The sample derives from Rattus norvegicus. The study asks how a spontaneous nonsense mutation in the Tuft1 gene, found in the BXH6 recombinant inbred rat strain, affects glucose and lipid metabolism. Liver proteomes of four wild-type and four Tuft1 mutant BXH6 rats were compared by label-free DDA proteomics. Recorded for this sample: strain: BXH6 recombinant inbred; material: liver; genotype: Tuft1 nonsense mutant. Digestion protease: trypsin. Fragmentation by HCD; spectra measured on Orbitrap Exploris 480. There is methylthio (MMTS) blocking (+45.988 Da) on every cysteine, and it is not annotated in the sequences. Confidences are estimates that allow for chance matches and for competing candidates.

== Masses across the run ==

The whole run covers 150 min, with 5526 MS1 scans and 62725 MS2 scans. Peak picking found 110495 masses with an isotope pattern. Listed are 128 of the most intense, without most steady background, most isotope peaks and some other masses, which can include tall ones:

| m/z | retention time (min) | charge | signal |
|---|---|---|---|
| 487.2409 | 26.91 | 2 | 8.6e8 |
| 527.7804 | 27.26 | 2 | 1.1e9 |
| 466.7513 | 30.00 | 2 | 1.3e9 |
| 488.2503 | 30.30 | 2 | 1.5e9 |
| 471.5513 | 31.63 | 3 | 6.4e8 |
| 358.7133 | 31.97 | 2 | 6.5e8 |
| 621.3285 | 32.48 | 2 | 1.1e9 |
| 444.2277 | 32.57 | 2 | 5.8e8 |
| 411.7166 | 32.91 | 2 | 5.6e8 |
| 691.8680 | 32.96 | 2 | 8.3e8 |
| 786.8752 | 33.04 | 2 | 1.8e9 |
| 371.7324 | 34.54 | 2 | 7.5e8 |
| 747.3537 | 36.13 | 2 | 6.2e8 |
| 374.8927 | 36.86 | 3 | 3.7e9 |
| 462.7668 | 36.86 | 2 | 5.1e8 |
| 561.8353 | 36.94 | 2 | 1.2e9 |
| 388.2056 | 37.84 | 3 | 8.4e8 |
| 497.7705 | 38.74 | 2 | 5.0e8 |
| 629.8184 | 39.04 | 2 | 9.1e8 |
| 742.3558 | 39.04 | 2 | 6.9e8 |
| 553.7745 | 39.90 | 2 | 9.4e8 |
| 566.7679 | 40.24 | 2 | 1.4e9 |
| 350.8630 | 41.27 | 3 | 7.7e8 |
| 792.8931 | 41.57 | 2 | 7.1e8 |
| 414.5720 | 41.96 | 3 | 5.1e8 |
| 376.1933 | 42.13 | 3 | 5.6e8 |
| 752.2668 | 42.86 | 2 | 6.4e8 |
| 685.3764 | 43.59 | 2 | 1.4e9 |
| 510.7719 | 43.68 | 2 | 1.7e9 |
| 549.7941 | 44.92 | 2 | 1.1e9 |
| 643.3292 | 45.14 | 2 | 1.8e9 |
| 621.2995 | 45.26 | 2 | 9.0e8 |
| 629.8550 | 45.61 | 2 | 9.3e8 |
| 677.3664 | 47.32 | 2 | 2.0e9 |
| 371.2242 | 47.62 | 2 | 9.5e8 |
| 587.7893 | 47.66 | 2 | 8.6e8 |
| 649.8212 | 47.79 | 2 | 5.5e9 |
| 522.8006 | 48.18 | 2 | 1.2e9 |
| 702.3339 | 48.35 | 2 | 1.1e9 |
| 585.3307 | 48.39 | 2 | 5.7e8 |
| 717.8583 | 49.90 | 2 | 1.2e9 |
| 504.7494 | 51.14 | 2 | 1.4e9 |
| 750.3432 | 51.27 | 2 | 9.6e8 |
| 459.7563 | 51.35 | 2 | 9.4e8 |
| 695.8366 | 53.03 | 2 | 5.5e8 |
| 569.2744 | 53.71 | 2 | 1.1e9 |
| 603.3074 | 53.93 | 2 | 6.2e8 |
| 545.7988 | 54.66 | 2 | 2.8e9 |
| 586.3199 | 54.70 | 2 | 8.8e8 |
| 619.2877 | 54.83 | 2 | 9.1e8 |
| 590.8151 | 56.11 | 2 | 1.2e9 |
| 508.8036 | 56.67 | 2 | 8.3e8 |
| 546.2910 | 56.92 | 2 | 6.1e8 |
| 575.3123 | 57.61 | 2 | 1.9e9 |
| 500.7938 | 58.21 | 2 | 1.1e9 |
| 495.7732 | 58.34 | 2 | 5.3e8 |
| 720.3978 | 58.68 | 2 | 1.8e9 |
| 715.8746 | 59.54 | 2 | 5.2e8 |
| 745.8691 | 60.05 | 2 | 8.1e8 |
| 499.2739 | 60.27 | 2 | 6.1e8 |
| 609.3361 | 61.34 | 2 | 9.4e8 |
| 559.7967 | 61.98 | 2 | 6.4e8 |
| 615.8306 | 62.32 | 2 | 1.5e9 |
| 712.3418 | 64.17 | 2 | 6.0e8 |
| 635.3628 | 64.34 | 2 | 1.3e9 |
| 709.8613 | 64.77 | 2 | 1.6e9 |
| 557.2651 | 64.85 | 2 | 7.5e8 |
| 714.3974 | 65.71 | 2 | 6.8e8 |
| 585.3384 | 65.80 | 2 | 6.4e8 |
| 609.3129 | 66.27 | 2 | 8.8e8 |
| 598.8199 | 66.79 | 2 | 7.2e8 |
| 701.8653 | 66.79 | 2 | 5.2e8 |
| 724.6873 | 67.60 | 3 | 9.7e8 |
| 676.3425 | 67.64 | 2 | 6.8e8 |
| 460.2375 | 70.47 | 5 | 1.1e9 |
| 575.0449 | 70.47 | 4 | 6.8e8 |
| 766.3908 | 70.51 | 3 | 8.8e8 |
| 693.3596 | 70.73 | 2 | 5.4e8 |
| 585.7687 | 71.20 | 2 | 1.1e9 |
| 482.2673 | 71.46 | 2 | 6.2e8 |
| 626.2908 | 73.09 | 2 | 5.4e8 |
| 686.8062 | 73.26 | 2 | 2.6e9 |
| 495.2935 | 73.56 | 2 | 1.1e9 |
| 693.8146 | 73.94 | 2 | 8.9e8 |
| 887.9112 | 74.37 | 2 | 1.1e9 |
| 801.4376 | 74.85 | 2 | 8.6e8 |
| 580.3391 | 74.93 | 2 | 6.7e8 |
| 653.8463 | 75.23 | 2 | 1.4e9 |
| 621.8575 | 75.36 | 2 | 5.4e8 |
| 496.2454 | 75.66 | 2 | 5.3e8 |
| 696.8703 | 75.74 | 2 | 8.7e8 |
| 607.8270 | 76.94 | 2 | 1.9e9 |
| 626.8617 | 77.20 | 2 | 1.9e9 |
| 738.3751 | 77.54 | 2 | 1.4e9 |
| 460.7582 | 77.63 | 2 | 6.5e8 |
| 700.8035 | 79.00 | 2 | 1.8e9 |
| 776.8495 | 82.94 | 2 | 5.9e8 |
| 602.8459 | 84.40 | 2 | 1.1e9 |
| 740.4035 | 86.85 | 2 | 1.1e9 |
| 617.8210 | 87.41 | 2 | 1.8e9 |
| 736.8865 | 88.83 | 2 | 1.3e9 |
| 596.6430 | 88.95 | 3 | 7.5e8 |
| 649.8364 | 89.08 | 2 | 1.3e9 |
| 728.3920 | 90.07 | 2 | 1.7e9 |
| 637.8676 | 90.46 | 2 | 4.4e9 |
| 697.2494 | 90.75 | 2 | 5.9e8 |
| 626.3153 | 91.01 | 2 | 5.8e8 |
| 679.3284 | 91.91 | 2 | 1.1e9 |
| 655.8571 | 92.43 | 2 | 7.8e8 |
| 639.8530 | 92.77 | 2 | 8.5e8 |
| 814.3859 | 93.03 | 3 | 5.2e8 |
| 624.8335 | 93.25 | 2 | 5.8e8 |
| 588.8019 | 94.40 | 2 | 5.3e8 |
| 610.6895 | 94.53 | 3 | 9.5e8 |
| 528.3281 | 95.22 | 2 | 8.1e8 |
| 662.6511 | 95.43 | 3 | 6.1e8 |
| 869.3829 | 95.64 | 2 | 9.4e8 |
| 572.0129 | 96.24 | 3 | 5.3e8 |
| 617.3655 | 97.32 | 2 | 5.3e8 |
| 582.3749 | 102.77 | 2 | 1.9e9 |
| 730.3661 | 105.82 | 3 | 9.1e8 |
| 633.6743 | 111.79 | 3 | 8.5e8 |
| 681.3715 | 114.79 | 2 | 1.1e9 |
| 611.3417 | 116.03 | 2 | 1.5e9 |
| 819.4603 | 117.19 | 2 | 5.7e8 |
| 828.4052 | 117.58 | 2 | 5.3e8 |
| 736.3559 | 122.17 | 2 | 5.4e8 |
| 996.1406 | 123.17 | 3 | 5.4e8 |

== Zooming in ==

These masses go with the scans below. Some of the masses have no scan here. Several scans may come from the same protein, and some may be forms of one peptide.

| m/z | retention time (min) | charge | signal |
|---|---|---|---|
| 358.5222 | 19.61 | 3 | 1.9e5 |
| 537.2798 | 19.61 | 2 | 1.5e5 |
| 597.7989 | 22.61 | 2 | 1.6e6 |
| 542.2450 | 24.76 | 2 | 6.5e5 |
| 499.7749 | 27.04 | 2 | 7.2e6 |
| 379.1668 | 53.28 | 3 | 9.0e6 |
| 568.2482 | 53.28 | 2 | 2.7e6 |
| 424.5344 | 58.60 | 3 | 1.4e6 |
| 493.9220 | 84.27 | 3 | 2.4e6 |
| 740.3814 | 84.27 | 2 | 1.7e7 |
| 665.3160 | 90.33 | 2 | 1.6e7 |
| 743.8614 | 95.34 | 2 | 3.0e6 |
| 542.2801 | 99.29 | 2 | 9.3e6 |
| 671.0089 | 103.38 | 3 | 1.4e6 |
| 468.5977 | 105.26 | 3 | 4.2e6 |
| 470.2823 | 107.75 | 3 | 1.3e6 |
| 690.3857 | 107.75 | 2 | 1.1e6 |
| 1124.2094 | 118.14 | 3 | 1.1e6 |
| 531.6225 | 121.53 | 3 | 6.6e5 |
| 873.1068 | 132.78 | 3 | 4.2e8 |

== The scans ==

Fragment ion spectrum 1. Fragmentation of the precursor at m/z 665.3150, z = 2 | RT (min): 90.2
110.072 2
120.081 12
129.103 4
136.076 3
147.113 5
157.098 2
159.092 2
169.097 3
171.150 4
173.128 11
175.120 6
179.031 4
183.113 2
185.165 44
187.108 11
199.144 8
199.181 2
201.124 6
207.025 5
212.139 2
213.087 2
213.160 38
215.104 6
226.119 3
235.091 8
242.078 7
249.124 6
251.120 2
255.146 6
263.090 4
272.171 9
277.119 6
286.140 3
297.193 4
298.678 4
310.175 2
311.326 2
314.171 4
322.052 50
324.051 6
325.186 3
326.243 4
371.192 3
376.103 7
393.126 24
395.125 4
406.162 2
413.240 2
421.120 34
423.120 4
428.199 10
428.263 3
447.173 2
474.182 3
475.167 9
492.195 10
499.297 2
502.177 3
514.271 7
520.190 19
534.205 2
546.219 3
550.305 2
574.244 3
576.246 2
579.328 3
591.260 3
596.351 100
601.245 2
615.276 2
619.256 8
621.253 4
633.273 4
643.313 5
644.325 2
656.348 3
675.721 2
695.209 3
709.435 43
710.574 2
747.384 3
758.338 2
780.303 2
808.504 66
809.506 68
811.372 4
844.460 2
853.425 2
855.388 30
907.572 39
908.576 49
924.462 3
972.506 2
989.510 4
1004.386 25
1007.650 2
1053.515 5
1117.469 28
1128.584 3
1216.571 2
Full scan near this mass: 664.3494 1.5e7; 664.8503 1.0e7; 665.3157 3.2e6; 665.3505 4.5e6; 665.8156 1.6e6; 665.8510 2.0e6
Marked peaks:
147.113: y1+ +K
310.175: y2+ +Y
514.271: y4+ +GF
643.313: y5+ +E
758.338: y6+ +D
855.388: y7+ +P
428.199: y7++
1004.386: y8+ +C
1117.469: y9+ +I
213.160: b2+ +LV
326.243: b3+ +I
129.103: y1-H2O+
185.165: a2+
475.167: ICPD internal
546.219: PDEGF internal
120.081: F immonium
136.076: Y immonium
Interpretation: LVICPDEGFYK
Probability correct: 99%
Protein: Charged multivesicular body protein 2A (Ube2m, A0A8I5ZYZ8)

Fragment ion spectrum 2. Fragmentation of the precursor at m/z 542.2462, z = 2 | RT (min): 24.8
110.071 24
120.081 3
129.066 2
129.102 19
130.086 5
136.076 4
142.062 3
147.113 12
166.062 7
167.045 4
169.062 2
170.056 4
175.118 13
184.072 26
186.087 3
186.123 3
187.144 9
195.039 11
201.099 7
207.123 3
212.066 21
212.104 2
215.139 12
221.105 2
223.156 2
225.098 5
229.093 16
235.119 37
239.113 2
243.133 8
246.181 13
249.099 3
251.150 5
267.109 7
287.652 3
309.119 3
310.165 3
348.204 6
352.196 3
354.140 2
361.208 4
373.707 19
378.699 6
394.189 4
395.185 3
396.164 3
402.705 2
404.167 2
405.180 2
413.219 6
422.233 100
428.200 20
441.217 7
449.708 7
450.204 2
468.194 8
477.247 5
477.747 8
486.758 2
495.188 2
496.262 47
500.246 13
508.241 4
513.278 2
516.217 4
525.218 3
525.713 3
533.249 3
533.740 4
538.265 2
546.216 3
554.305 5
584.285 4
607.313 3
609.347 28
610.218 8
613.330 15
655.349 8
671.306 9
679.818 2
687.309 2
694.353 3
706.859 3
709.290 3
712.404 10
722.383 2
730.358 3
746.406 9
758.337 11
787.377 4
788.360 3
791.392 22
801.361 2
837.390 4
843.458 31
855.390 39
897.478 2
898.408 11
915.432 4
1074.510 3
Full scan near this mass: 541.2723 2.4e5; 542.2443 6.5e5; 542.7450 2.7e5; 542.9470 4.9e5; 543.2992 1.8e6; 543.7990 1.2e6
Marked peaks:
147.113: y1+ +K
246.181: y2+ +V
361.208: y3+ +D
508.241: y4+ +M(ox)
671.306: y5+ +Y
758.337: y6+ +S
855.390: y7+ +P
428.200: y7++
229.093: b2+ +NN
129.102: y1-H2O+
130.086: y1-NH3+
791.392: y7-CH4SO+
212.066: b2-NH3+
309.119: b3-NH3+
201.099: a2+
136.076: Y immonium
Interpretation: NNPSYM(ox)DVK
Probability correct: 99%
Protein: Microsomal triglyceride transfer protein large subunit (Mttp, D4A1W8)
Probably mixed in: TIHSYQGQVISHEK/3 at m/z 542.95, with b2+ 215.139, b3+ 352.196, y4+ 500.246, y5+ 613.330, b7+ 787.377, y8+ 897.478, b8+ 915.432

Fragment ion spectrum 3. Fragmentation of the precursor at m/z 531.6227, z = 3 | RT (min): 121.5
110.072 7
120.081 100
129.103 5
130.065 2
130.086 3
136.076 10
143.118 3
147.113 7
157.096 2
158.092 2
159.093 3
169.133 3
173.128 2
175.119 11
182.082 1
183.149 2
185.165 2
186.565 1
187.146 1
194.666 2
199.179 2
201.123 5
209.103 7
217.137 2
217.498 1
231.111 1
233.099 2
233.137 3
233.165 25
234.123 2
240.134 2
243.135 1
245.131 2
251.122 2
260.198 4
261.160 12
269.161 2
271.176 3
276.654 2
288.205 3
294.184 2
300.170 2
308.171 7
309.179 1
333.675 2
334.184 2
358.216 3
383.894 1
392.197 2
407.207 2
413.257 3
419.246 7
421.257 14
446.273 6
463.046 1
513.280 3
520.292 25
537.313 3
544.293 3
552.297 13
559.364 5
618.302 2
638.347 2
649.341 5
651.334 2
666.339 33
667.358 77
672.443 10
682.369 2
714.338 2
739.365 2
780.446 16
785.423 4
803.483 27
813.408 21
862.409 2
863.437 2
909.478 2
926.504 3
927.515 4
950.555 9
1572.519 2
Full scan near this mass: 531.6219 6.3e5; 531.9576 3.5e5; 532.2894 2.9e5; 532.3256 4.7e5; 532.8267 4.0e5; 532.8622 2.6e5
Marked peaks:
175.119: y1+ +R
288.205: y2+ +L
419.246: y3+ +M
520.292: y4+ +T
667.358: y5+ +F
334.184: y5++
780.446: y6+ +L
927.515: y7+ +F
209.103: b2+ +HA
308.171: b3+ +V
421.257: b4+ +L
552.297: b5+ +M
276.654: b5++
666.339: b6+ +N
333.675: b6++
813.408: b7+ +F
407.207: b7++
926.504: b8+ +L
158.092: y1-NH3+
271.176: y2-NH3+
649.341: y5-H2O+
909.478: b8-NH3+
638.347: a6+
217.137: LM-CO internal
233.165: FL-CO internal
245.131: LM internal
261.160: FL internal
110.072: H immonium
120.081: F immonium
Interpretation: HAVLMNFLFTMLR
Probability correct: 99%
Protein: Coatomer subunit gamma-1 (Copg1, Q4AEF8)

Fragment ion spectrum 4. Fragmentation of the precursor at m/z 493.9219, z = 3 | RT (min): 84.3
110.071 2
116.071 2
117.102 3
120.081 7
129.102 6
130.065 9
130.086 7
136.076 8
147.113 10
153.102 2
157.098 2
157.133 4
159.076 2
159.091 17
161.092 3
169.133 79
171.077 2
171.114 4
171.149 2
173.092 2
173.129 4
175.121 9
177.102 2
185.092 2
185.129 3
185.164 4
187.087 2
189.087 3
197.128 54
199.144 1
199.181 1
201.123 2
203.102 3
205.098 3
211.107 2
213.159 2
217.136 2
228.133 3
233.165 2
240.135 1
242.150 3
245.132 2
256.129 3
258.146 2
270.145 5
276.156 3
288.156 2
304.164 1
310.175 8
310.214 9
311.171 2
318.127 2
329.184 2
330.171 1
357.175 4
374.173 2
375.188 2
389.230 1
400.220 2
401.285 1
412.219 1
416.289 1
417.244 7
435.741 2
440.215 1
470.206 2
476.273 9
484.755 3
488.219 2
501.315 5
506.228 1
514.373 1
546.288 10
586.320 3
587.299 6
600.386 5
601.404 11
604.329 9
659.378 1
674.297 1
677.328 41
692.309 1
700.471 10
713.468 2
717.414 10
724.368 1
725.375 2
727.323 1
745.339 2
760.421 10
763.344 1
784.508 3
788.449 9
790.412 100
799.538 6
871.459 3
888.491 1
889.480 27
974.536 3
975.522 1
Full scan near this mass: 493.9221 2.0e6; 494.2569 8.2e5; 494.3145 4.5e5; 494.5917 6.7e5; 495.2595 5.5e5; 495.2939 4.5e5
Marked peaks:
147.113: y1+ +K
276.156: y2+ +E
476.273: y4+ +SI
604.329: y5+ +Q
717.414: y6+ +L
788.449: y7+ +A
974.536: y8+ +W
203.102: b2+ +TT
375.188: b4+ +AT
506.228: b5+ +M
692.309: b6+ +W
763.344: b7+ +A
129.102: y1-H2O+
130.086: y1-NH3+
258.146: y2-H2O+
586.320: y5-H2O+
587.299: y5-NH3+
185.092: b2-H2O+
256.129: b3-H2O+
357.175: b4-H2O+
488.219: b5-H2O+
674.297: b6-H2O+
745.339: b7-H2O+
159.091: W immonium
Interpretation: TTATMWALQSIEK
Probability correct: 99%
Protein: Transmembrane protein 205 (Tmem205, A6JNV8)

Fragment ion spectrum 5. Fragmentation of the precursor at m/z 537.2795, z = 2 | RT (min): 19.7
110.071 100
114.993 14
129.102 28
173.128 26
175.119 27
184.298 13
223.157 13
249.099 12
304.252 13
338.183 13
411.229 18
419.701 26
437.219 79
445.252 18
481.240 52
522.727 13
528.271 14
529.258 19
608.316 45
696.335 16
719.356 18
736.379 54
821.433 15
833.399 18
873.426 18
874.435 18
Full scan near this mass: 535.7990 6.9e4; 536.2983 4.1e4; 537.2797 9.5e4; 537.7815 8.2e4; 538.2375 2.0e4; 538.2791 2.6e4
Marked peaks:
175.119: y1+ +R
445.252: y4+ +AAQ
608.316: y5+ +Y
736.379: y6+ +Q
873.426: y7+ +H
437.219: y7++
338.183: b3+ +SLH
719.356: y6-NH3+
173.128: a2+
528.271: precursor-H2O++
110.071: H immonium
874.435: y7+ isotope
Interpretation: SLHQYAAQR
Probability correct: 90%
Protein: Dymeclin (Dym, B4F766)

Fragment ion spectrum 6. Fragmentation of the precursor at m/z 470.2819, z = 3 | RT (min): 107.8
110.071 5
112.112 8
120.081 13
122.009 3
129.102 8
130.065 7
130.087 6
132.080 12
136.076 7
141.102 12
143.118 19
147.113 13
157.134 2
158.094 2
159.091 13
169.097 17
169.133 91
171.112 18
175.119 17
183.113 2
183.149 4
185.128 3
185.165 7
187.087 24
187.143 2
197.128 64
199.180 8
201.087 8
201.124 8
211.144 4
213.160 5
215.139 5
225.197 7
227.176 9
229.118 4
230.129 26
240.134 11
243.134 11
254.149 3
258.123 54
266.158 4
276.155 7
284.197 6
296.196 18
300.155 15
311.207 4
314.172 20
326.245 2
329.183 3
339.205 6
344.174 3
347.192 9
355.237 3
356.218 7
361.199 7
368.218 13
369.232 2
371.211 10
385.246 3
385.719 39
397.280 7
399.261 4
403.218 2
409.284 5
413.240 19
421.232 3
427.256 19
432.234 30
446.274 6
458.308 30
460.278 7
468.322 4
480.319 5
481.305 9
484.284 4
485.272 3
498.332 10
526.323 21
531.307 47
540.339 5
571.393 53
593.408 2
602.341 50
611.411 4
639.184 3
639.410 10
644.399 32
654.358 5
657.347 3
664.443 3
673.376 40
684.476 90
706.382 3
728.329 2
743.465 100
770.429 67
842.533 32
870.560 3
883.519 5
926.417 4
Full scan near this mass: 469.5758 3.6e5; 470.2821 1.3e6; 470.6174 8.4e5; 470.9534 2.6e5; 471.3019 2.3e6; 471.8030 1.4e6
Marked peaks:
175.119: y1+ +R
361.199: y2+ +W
432.234: y3+ +A
531.307: y4+ +V
266.158: y4++
602.341: y5+ +A
673.376: y6+ +A
770.429: y7+ +P
385.719: y7++
883.519: y8+ +L
171.112: b2+ +VA
300.155: b3+ +E
413.240: b4+ +L
526.323: b5+ +L
639.410: b6+ +L
158.094: y1-NH3+
344.174: y2-NH3+
143.118: a2+
385.246: a4+
498.332: a5+
611.411: a6+
240.134: PAA internal
314.172: AEL internal
339.205: PAAV internal
356.218: ELL internal
427.256: AELL internal
159.091: W immonium
Interpretation: VAELLLPAAVAWR
Probability correct: 99%
Protein: Queuosine 5'-phosphate N-glycosylase/hydrolase (Qng1, A6KAK3)

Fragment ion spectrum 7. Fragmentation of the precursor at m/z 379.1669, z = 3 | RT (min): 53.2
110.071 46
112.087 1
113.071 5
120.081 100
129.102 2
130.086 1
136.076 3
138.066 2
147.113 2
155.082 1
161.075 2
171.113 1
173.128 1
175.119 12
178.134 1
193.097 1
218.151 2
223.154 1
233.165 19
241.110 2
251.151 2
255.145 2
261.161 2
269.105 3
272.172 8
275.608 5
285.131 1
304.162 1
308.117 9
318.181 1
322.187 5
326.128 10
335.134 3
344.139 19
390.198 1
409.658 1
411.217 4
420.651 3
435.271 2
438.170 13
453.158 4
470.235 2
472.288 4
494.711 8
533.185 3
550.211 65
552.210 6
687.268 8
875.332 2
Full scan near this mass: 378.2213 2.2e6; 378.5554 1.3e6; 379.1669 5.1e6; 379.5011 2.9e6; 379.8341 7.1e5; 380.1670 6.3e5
Marked peaks:
175.119: y1+ +R
304.162: y2+ +E
453.158: y3+ +C
550.211: y4+ +P
275.608: y4++
687.268: y5+ +H
344.139: y5++
409.658: y6++ +M
875.332: y7+ +G
438.170: y7++
494.711: y8++ +L
261.161: b2+ +FL
318.181: b3+ +G
533.185: y4-NH3+
335.134: y5-H2O++
233.165: a2+
171.113: LG internal
241.110: MH-CO internal
269.105: MH internal
326.128: GMH internal
110.071: H immonium
112.087: R-NH3 immonium
120.081: F immonium
Interpretation: FLGMHPCER
Probability correct: 99%
Protein: Coatomer subunit gamma-1 (Copg1, Q4AEF8)

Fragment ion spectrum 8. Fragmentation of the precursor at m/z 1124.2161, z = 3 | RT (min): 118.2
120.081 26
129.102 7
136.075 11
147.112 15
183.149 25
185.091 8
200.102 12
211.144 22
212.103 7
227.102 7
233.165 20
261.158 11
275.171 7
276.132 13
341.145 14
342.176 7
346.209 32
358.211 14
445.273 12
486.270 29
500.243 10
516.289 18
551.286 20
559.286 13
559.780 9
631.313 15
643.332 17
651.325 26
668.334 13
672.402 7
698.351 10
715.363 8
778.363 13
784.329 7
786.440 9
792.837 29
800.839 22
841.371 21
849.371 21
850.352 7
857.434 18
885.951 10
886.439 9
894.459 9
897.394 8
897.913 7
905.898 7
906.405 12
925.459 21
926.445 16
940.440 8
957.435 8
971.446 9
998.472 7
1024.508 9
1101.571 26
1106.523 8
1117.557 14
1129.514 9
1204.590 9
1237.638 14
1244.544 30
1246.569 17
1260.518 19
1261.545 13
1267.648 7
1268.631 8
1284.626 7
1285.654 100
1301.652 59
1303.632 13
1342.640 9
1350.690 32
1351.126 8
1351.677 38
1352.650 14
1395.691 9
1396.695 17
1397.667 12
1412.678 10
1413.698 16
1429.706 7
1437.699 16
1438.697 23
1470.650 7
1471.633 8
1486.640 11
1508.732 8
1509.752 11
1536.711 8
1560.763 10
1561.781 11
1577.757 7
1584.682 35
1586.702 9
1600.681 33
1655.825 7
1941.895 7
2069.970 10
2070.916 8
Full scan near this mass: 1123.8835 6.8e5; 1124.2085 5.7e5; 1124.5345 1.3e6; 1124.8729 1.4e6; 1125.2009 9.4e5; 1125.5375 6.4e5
Marked peaks:
147.112: y1+ +K
275.171: y2+ +Q
346.209: y3+ +A
445.273: y4+ +V
672.402: y6+ +NL
786.440: y7+ +N
1117.557: y10+ +PSM(ox)
559.286: y10++
1204.590: y11+ +S
1301.652: y12+ +P
651.325: y12++
1429.706: y13+ +Q
715.363: y13++
261.158: b2+ +FI
998.472: b8+
1129.514: b9+ +M
1244.544: b10+ +D
1470.650: b12+ +PE
1584.682: b13+ +N
792.837: b13++
841.371: b14++ +P
897.913: b15++ +L
1941.895: b16+ +F
971.446: b16++
2069.970: b17+ +Q
129.102: y1-H2O+
1284.626: y12-NH3+
1412.678: y13-NH3+
784.329: b13-NH3++
233.165: a2+
341.145: PEN internal
342.176: NNL internal
358.211: PLF internal
486.270: PLFQ internal
551.286: PENPL internal
698.351: PENPLF internal
120.081: F immonium
Interpretation: FILDGWHEMDPENPLFQPSPSM(ox)NNLVAQK
Probability correct: 90%
Protein: Hydroxyacyl-coenzyme A dehydrogenase, mitochondrial (Hadh, Q9WVK7)

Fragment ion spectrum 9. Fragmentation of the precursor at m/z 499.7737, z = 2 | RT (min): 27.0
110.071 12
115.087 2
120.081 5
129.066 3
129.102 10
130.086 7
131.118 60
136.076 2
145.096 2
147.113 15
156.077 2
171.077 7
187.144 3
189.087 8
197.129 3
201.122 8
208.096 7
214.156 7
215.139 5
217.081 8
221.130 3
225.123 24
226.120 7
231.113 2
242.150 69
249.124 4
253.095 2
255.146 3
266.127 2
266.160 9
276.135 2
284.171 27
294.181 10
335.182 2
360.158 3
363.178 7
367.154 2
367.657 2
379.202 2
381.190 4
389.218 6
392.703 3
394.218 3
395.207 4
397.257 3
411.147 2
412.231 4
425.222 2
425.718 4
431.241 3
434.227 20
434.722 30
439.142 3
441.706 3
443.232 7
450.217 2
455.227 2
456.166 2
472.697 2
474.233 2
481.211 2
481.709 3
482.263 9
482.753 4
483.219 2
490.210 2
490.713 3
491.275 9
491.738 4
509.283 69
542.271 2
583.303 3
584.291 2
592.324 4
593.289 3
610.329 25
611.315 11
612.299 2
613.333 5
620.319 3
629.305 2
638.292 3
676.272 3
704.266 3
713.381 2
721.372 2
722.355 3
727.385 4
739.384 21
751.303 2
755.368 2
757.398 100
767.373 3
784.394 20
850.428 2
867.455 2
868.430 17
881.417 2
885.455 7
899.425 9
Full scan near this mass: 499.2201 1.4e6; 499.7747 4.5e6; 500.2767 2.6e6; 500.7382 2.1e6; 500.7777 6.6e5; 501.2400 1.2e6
Marked peaks:
147.113: y1+ +K
284.171: y2+ +H
412.231: y3+ +Q
509.283: y4+ +P
255.146: y4++
610.329: y5+ +T
757.398: y6+ +F
379.202: y6++
885.455: y7+ +Q
443.232: y7++
242.150: b2+ +LQ
389.218: b3+ +F
129.102: y1-H2O+
130.086: y1-NH3+
266.160: y2-H2O+
394.218: y3-H2O+
395.207: y3-NH3+
491.275: y4-H2O+
592.324: y5-H2O+
739.384: y6-H2O+
868.430: y7-NH3+
434.227: y7-H2O++
434.722: y7-NH3++
225.123: b2-NH3+
214.156: a2+
221.130: FT-CO internal
226.120: PQ internal
231.113: FT-H2O internal
249.124: FT internal
276.135: QF internal
363.178: PQH internal
474.233: QFTP internal
110.071: H immonium
120.081: F immonium
Interpretation: LQFTPQHK
Probability correct: 99%
Protein: FERM domain containing kindlin 2 (Fermt2, A0A8I6G699)

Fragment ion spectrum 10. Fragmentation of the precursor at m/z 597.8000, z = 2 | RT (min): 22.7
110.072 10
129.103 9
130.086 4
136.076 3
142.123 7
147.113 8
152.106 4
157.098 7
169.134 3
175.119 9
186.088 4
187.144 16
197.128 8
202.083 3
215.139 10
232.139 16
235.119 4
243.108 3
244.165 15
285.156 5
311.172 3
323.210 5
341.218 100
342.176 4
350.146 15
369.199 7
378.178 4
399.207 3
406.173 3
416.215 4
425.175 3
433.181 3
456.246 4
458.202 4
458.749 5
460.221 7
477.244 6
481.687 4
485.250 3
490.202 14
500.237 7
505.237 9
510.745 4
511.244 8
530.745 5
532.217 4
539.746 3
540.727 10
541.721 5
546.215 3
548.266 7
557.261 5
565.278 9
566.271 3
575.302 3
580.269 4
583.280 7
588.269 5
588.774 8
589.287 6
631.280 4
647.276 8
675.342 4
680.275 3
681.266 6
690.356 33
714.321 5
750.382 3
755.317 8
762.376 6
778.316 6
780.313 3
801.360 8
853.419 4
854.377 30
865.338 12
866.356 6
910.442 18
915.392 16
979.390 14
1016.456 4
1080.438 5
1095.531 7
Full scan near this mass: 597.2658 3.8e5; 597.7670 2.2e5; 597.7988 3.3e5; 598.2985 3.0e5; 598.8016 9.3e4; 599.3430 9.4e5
Marked peaks:
147.113: y1+ +K
244.165: y2+ +P
341.218: y3+ +P
456.246: y4+ +D
690.356: y6+ +PH
853.419: y7+ +Y
910.442: y8+ +G
1095.531: y10+ +GQ
548.266: y10++
157.098: b2+ +VG
285.156: b3+ +Q
342.176: b4+ +G
505.237: b5+ +Y
854.377: b8+ +PHD
130.086: y1-NH3+
323.210: y3-H2O+
575.302: y5-H2O+
510.745: y9-H2O++
511.244: y9-NH3++
539.746: y10-NH3++
129.103: a2+
477.244: a5+
589.287: precursor-NH3++
186.088: GQ internal
235.119: PH internal
243.108: GQG internal
350.146: PHD internal
406.173: GQGY internal
110.072: H immonium
136.076: Y immonium
Interpretation: VGQGYPHDPPK
Probability correct: 99%
Protein: Charged multivesicular body protein 2A (Ube2m, A0A8I5ZYZ8)

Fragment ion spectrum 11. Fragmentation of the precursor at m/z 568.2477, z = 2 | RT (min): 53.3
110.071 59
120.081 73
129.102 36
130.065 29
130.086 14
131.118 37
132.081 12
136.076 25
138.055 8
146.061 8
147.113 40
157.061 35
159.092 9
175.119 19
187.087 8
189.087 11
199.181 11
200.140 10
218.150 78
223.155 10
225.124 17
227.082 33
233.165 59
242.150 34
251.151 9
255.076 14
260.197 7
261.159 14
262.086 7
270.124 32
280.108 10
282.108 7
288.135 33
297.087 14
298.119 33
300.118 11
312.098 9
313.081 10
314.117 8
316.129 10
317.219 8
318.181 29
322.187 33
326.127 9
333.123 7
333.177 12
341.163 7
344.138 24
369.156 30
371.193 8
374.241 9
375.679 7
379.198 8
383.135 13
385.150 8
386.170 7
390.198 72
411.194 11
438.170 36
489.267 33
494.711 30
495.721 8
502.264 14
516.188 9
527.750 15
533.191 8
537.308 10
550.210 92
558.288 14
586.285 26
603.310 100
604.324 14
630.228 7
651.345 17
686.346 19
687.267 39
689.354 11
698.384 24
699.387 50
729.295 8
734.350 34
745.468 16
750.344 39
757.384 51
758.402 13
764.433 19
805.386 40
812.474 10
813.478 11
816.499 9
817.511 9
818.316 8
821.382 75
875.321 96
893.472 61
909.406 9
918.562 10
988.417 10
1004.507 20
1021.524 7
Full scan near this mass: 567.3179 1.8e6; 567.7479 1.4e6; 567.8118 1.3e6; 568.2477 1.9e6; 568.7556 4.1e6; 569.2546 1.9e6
The same neutral mass as scan 7, in a different charge state and at about the same time. The peaks in common include that scan's b3+, y1+, y4+, y5+, y5++, y7+, y7++ and y8++.
Marked peaks:
175.119: y1+ +R
550.210: y4+ +PCE
687.267: y5+ +H
344.138: y5++
818.316: y6+ +M
875.321: y7+ +G
438.170: y7++
988.417: y8+ +L
494.711: y8++
261.159: b2+ +FL
318.181: b3+ +G
586.285: b5+ +MH
533.191: y4-NH3+
233.165: a2+
558.288: a5+
326.127: GMH internal
110.071: H immonium
120.081: F immonium
Interpretation: FLGMHPCER
Probability correct: 99%
Protein: Coatomer subunit gamma-1 (Copg1, Q4AEF8)
Probably mixed in: LQELNYNLK/2 at m/z 567.81, with y1+ 147.113, b2+ 242.150, y2+ 260.197, b3+ 371.193, y3+ 374.241, y5+ 651.345, y6+ 764.433, y7+ 893.472, y8+ 1021.524

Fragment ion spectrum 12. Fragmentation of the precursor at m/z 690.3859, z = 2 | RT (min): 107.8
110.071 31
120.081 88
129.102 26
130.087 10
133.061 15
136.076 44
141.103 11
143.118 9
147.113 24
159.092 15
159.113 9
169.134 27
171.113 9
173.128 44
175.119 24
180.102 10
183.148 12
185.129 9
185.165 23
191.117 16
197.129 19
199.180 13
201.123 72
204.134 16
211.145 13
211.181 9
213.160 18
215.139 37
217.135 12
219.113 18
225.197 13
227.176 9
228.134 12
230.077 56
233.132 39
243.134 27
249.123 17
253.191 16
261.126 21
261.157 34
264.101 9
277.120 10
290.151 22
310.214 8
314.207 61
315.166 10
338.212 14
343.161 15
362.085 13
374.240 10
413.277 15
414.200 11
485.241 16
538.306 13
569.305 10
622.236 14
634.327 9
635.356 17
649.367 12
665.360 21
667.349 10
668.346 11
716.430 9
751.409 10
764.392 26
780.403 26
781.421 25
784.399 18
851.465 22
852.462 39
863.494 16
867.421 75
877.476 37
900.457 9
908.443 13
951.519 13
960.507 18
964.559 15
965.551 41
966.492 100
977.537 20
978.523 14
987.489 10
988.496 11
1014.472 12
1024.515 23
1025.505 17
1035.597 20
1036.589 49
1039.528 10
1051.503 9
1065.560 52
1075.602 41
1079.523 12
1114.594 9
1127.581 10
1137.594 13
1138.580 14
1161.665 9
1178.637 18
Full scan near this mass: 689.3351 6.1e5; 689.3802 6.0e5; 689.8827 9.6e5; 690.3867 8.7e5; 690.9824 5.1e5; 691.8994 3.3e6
Marked peaks:
147.113: y1+ +K
204.134: y2+ +G
374.240: y4+ +VA
716.430: y7+ +LQT
863.494: y8+ +F
977.537: y9+ +N
1161.665: y11+ +AL
219.113: b2+ +AF
290.151: b3+ +A
129.102: y1-H2O+
130.087: y1-NH3+
960.507: y9-NH3+
191.117: a2+
120.081: F immonium
Interpretation: AFALNFLQTVAGK
Probability correct: 90%
Protein: Microsomal triglyceride transfer protein large subunit (Mttp, D4A1W8)
Probably mixed in: SLLVVSDLFTER/2 at m/z 689.88, with y1+ 175.119, b2+ 201.123, b3+ 314.207, b4+ 413.277, y5+ 665.360, y7+ 867.421, y8+ 966.492, y9+ 1065.560, b10+ 1075.602, y10+ 1178.637

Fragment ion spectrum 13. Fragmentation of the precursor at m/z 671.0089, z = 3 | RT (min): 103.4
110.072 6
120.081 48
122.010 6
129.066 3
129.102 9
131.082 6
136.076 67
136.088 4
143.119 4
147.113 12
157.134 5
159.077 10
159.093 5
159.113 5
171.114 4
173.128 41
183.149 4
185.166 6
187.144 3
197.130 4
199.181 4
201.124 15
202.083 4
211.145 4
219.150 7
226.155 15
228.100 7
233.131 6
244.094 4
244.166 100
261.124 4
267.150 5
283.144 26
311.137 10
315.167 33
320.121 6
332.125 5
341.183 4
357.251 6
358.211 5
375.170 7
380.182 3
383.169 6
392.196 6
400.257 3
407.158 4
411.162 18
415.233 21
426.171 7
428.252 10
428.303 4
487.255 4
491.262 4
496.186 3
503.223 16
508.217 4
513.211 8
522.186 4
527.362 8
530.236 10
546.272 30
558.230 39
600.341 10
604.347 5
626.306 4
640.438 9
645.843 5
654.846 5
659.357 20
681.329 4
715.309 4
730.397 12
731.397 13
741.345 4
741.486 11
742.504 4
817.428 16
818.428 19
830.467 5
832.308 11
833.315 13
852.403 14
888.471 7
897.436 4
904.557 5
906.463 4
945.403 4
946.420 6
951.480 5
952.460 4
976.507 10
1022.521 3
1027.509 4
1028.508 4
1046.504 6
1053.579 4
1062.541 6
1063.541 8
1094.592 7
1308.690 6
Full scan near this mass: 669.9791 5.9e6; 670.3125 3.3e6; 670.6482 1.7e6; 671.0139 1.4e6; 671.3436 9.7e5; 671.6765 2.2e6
Marked peaks:
147.113: y1+ +K
244.166: y2+ +P
357.251: y3+ +L
527.362: y5+ +VA
640.438: y6+ +L
741.486: y7+ +T
904.557: y8+ +Y
1308.690: y12+
654.846: y12++
201.124: b2+ +SL
129.102: y1-H2O+
226.155: y2-H2O+
645.843: y12-H2O++
897.436: y16-NH3++
173.128: a2+
375.170: PYN internal
503.223: PYNQ internal
136.076: Y immonium
Interpretation: SLPYNQPGTCYTLVALPK
Probability correct: 99%
Protein: Coatomer subunit gamma-1 (Copg1, Q4AEF8)

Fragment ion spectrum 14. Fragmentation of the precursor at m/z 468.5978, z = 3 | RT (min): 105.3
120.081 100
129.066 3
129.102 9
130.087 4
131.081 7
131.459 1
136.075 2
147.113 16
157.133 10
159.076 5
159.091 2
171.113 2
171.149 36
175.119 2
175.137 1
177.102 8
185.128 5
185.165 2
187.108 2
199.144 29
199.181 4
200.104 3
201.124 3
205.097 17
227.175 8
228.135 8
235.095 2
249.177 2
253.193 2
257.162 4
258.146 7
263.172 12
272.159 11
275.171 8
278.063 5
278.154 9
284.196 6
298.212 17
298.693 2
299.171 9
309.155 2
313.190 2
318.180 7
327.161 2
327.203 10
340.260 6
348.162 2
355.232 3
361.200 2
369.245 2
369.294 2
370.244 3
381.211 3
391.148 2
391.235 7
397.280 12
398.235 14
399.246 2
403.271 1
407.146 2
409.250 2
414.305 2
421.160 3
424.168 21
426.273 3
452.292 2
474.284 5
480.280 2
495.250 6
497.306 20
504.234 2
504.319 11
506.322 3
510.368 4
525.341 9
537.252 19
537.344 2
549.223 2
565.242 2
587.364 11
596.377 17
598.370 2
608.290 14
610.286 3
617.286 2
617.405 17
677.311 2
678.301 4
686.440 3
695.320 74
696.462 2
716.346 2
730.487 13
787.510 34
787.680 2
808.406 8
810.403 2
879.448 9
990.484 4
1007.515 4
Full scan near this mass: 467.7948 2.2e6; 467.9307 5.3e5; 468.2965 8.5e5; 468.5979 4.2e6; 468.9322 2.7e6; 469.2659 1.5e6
Marked peaks:
147.113: y1+ +K
275.171: y2+ +Q
424.168: y3+ +C
537.252: y4+ +L
608.290: y5+ +A
695.320: y6+ +S
348.162: y6++
808.406: y7+ +I
879.448: y8+ +A
199.144: b2+ +VV
298.212: b3+ +V
397.280: b4+ +V
525.341: b5+ +Q
596.377: b6+ +A
129.102: y1-H2O+
130.087: y1-NH3+
257.162: y2-H2O+
258.146: y2-NH3+
407.146: y3-NH3+
677.311: y6-H2O+
678.301: y6-NH3+
990.484: y9-NH3+
495.250: y9-H2O++
171.149: a2+
272.159: AIS internal
299.171: VQA internal
313.190: QAI internal
327.203: VVQ internal
391.148: LCQ internal
421.160: SALC internal
426.273: VVVQ internal
Interpretation: VVVVQAISALCQK
Probability correct: 99%
Protein: Coatomer subunit gamma-1 (Copg1, Q4AEF8)

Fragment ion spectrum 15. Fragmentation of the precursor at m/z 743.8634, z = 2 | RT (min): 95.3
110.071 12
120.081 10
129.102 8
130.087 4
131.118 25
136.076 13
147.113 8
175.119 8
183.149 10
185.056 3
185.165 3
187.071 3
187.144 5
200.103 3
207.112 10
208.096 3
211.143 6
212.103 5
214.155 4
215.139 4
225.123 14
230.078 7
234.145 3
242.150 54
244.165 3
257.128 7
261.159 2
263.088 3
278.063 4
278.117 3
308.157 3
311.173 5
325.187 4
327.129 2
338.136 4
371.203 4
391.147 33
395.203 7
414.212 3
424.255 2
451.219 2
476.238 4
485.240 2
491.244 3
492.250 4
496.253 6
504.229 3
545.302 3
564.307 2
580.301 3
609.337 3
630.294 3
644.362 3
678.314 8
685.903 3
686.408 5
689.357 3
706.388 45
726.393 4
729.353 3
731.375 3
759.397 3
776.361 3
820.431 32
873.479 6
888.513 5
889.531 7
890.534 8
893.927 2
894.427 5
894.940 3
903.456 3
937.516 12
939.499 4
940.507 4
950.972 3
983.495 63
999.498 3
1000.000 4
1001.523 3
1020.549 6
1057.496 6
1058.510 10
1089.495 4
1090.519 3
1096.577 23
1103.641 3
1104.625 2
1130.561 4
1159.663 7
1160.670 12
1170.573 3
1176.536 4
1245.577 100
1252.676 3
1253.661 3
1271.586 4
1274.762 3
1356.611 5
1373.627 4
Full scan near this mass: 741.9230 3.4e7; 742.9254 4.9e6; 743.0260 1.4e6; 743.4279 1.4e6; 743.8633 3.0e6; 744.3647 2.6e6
Marked peaks:
175.119: y1+ +R
395.203: y3+ +GY
496.253: y4+ +T
609.337: y5+ +L
706.388: y6+ +P
820.431: y7+ +N
983.495: y8+ +Y
492.250: y8++
1096.577: y9+ +I
1245.577: y10+ +C
1373.627: y11+ +Q
242.150: b2+ +IQ
391.147: b3+ +C
504.229: b4+ +I
689.357: y6-NH3+
1356.611: y11-NH3+
678.314: y11-H2O++
225.123: b2-NH3+
214.155: a2+
476.238: a4+
183.149: PL-CO internal
187.144: LT-CO internal
211.143: PL internal
212.103: NP internal
215.139: LT internal
263.088: CI internal
278.063: QC internal
325.187: NPL internal
136.076: Y immonium
Interpretation: IQCIYNPLTGYR
Probability correct: 99%
Protein: V-set and immunoglobulin domain containing 4 (Vsig4, F7FEU1)

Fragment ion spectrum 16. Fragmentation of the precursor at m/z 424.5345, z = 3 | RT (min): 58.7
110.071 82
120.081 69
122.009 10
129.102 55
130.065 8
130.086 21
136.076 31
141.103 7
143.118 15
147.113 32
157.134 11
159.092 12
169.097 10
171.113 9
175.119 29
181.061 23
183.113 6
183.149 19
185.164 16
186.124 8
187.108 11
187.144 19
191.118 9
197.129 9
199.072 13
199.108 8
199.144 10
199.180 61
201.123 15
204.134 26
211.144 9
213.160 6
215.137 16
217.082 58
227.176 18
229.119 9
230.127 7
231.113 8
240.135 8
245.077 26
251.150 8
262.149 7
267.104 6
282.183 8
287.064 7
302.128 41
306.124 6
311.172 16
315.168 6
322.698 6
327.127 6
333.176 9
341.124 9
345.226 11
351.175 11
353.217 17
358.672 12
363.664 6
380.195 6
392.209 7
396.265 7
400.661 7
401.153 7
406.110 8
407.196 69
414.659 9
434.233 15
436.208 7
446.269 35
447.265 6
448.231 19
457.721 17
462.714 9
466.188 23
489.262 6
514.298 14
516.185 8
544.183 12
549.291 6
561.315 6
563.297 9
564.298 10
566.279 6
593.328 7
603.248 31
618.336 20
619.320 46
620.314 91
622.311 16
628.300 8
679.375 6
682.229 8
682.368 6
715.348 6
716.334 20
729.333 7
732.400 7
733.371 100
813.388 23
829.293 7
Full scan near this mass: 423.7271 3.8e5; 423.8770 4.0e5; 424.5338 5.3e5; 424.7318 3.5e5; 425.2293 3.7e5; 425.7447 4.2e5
Marked peaks:
175.119: y1+ +R
466.188: y4+ +CAA
603.248: y5+ +H
302.128: y5++
716.334: y6+ +L
358.672: y6++
813.388: y7+ +P
407.196: y7++
457.721: y8++ +T
245.077: b2+ +DE
217.082: a2+
110.071: H immonium
Interpretation: DELTPLHCAAR
Probability correct: 99%
Protein: Ankyrin 1 (Ank1, A0ABK0LZJ1)

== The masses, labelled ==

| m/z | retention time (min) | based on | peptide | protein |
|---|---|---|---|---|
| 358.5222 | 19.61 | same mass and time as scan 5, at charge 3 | SLHQYAAQR | Dym |
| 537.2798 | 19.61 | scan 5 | SLHQYAAQR | Dym |
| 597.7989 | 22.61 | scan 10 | VGQGYPHDPPK | Ube2m |
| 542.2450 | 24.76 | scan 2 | NNPSYM(ox)DVK | Mttp |
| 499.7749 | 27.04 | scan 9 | LQFTPQHK | Fermt2 |
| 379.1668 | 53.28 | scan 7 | FLGMHPCER | Copg1 |
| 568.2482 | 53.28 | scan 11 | FLGMHPCER | Copg1 |
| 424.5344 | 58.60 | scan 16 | DELTPLHCAAR | Ank1 |
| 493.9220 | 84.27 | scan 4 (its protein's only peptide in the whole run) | TTATMWALQSIEK | Tmem205 (rests on one peptide) |
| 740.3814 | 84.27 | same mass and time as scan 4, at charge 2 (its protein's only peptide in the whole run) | TTATMWALQSIEK | Tmem205 (rests on one peptide) |
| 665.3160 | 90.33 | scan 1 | LVICPDEGFYK | Ube2m |
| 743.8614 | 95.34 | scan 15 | IQCIYNPLTGYR | Vsig4 |
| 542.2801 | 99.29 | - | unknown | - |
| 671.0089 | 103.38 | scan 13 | SLPYNQPGTCYTLVALPK | Copg1 |
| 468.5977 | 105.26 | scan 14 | VVVVQAISALCQK | Copg1 |
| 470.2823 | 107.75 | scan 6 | VAELLLPAAVAWR | Qng1 |
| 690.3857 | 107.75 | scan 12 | AFALNFLQTVAGK | Mttp |
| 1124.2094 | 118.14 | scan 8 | FILDGWHEMDPENPLFQPSPSM(ox)NNLVAQK | Hadh |
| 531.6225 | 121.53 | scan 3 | HAVLMNFLFTMLR | Copg1 |
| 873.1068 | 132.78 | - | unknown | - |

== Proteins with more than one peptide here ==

- Scans 1 and 10: 2 peptides of Charged multivesicular body protein 2A (Ube2m, A0A8I5ZYZ8). These scans cover residues 248-258 and 268-278 of its 369 residues.
- Scans 2 and 12: 2 peptides of Microsomal triglyceride transfer protein large subunit (Mttp, D4A1W8). These scans cover residues 237-249 and 550-558 of its 896 residues.
- Scans 3, 7, 11, 13 and 14: 4 peptides of Coatomer subunit gamma-1 (Copg1, Q4AEF8). These scans cover residues 377-389, 394-406, 697-714 and 807-815 of its 874 residues.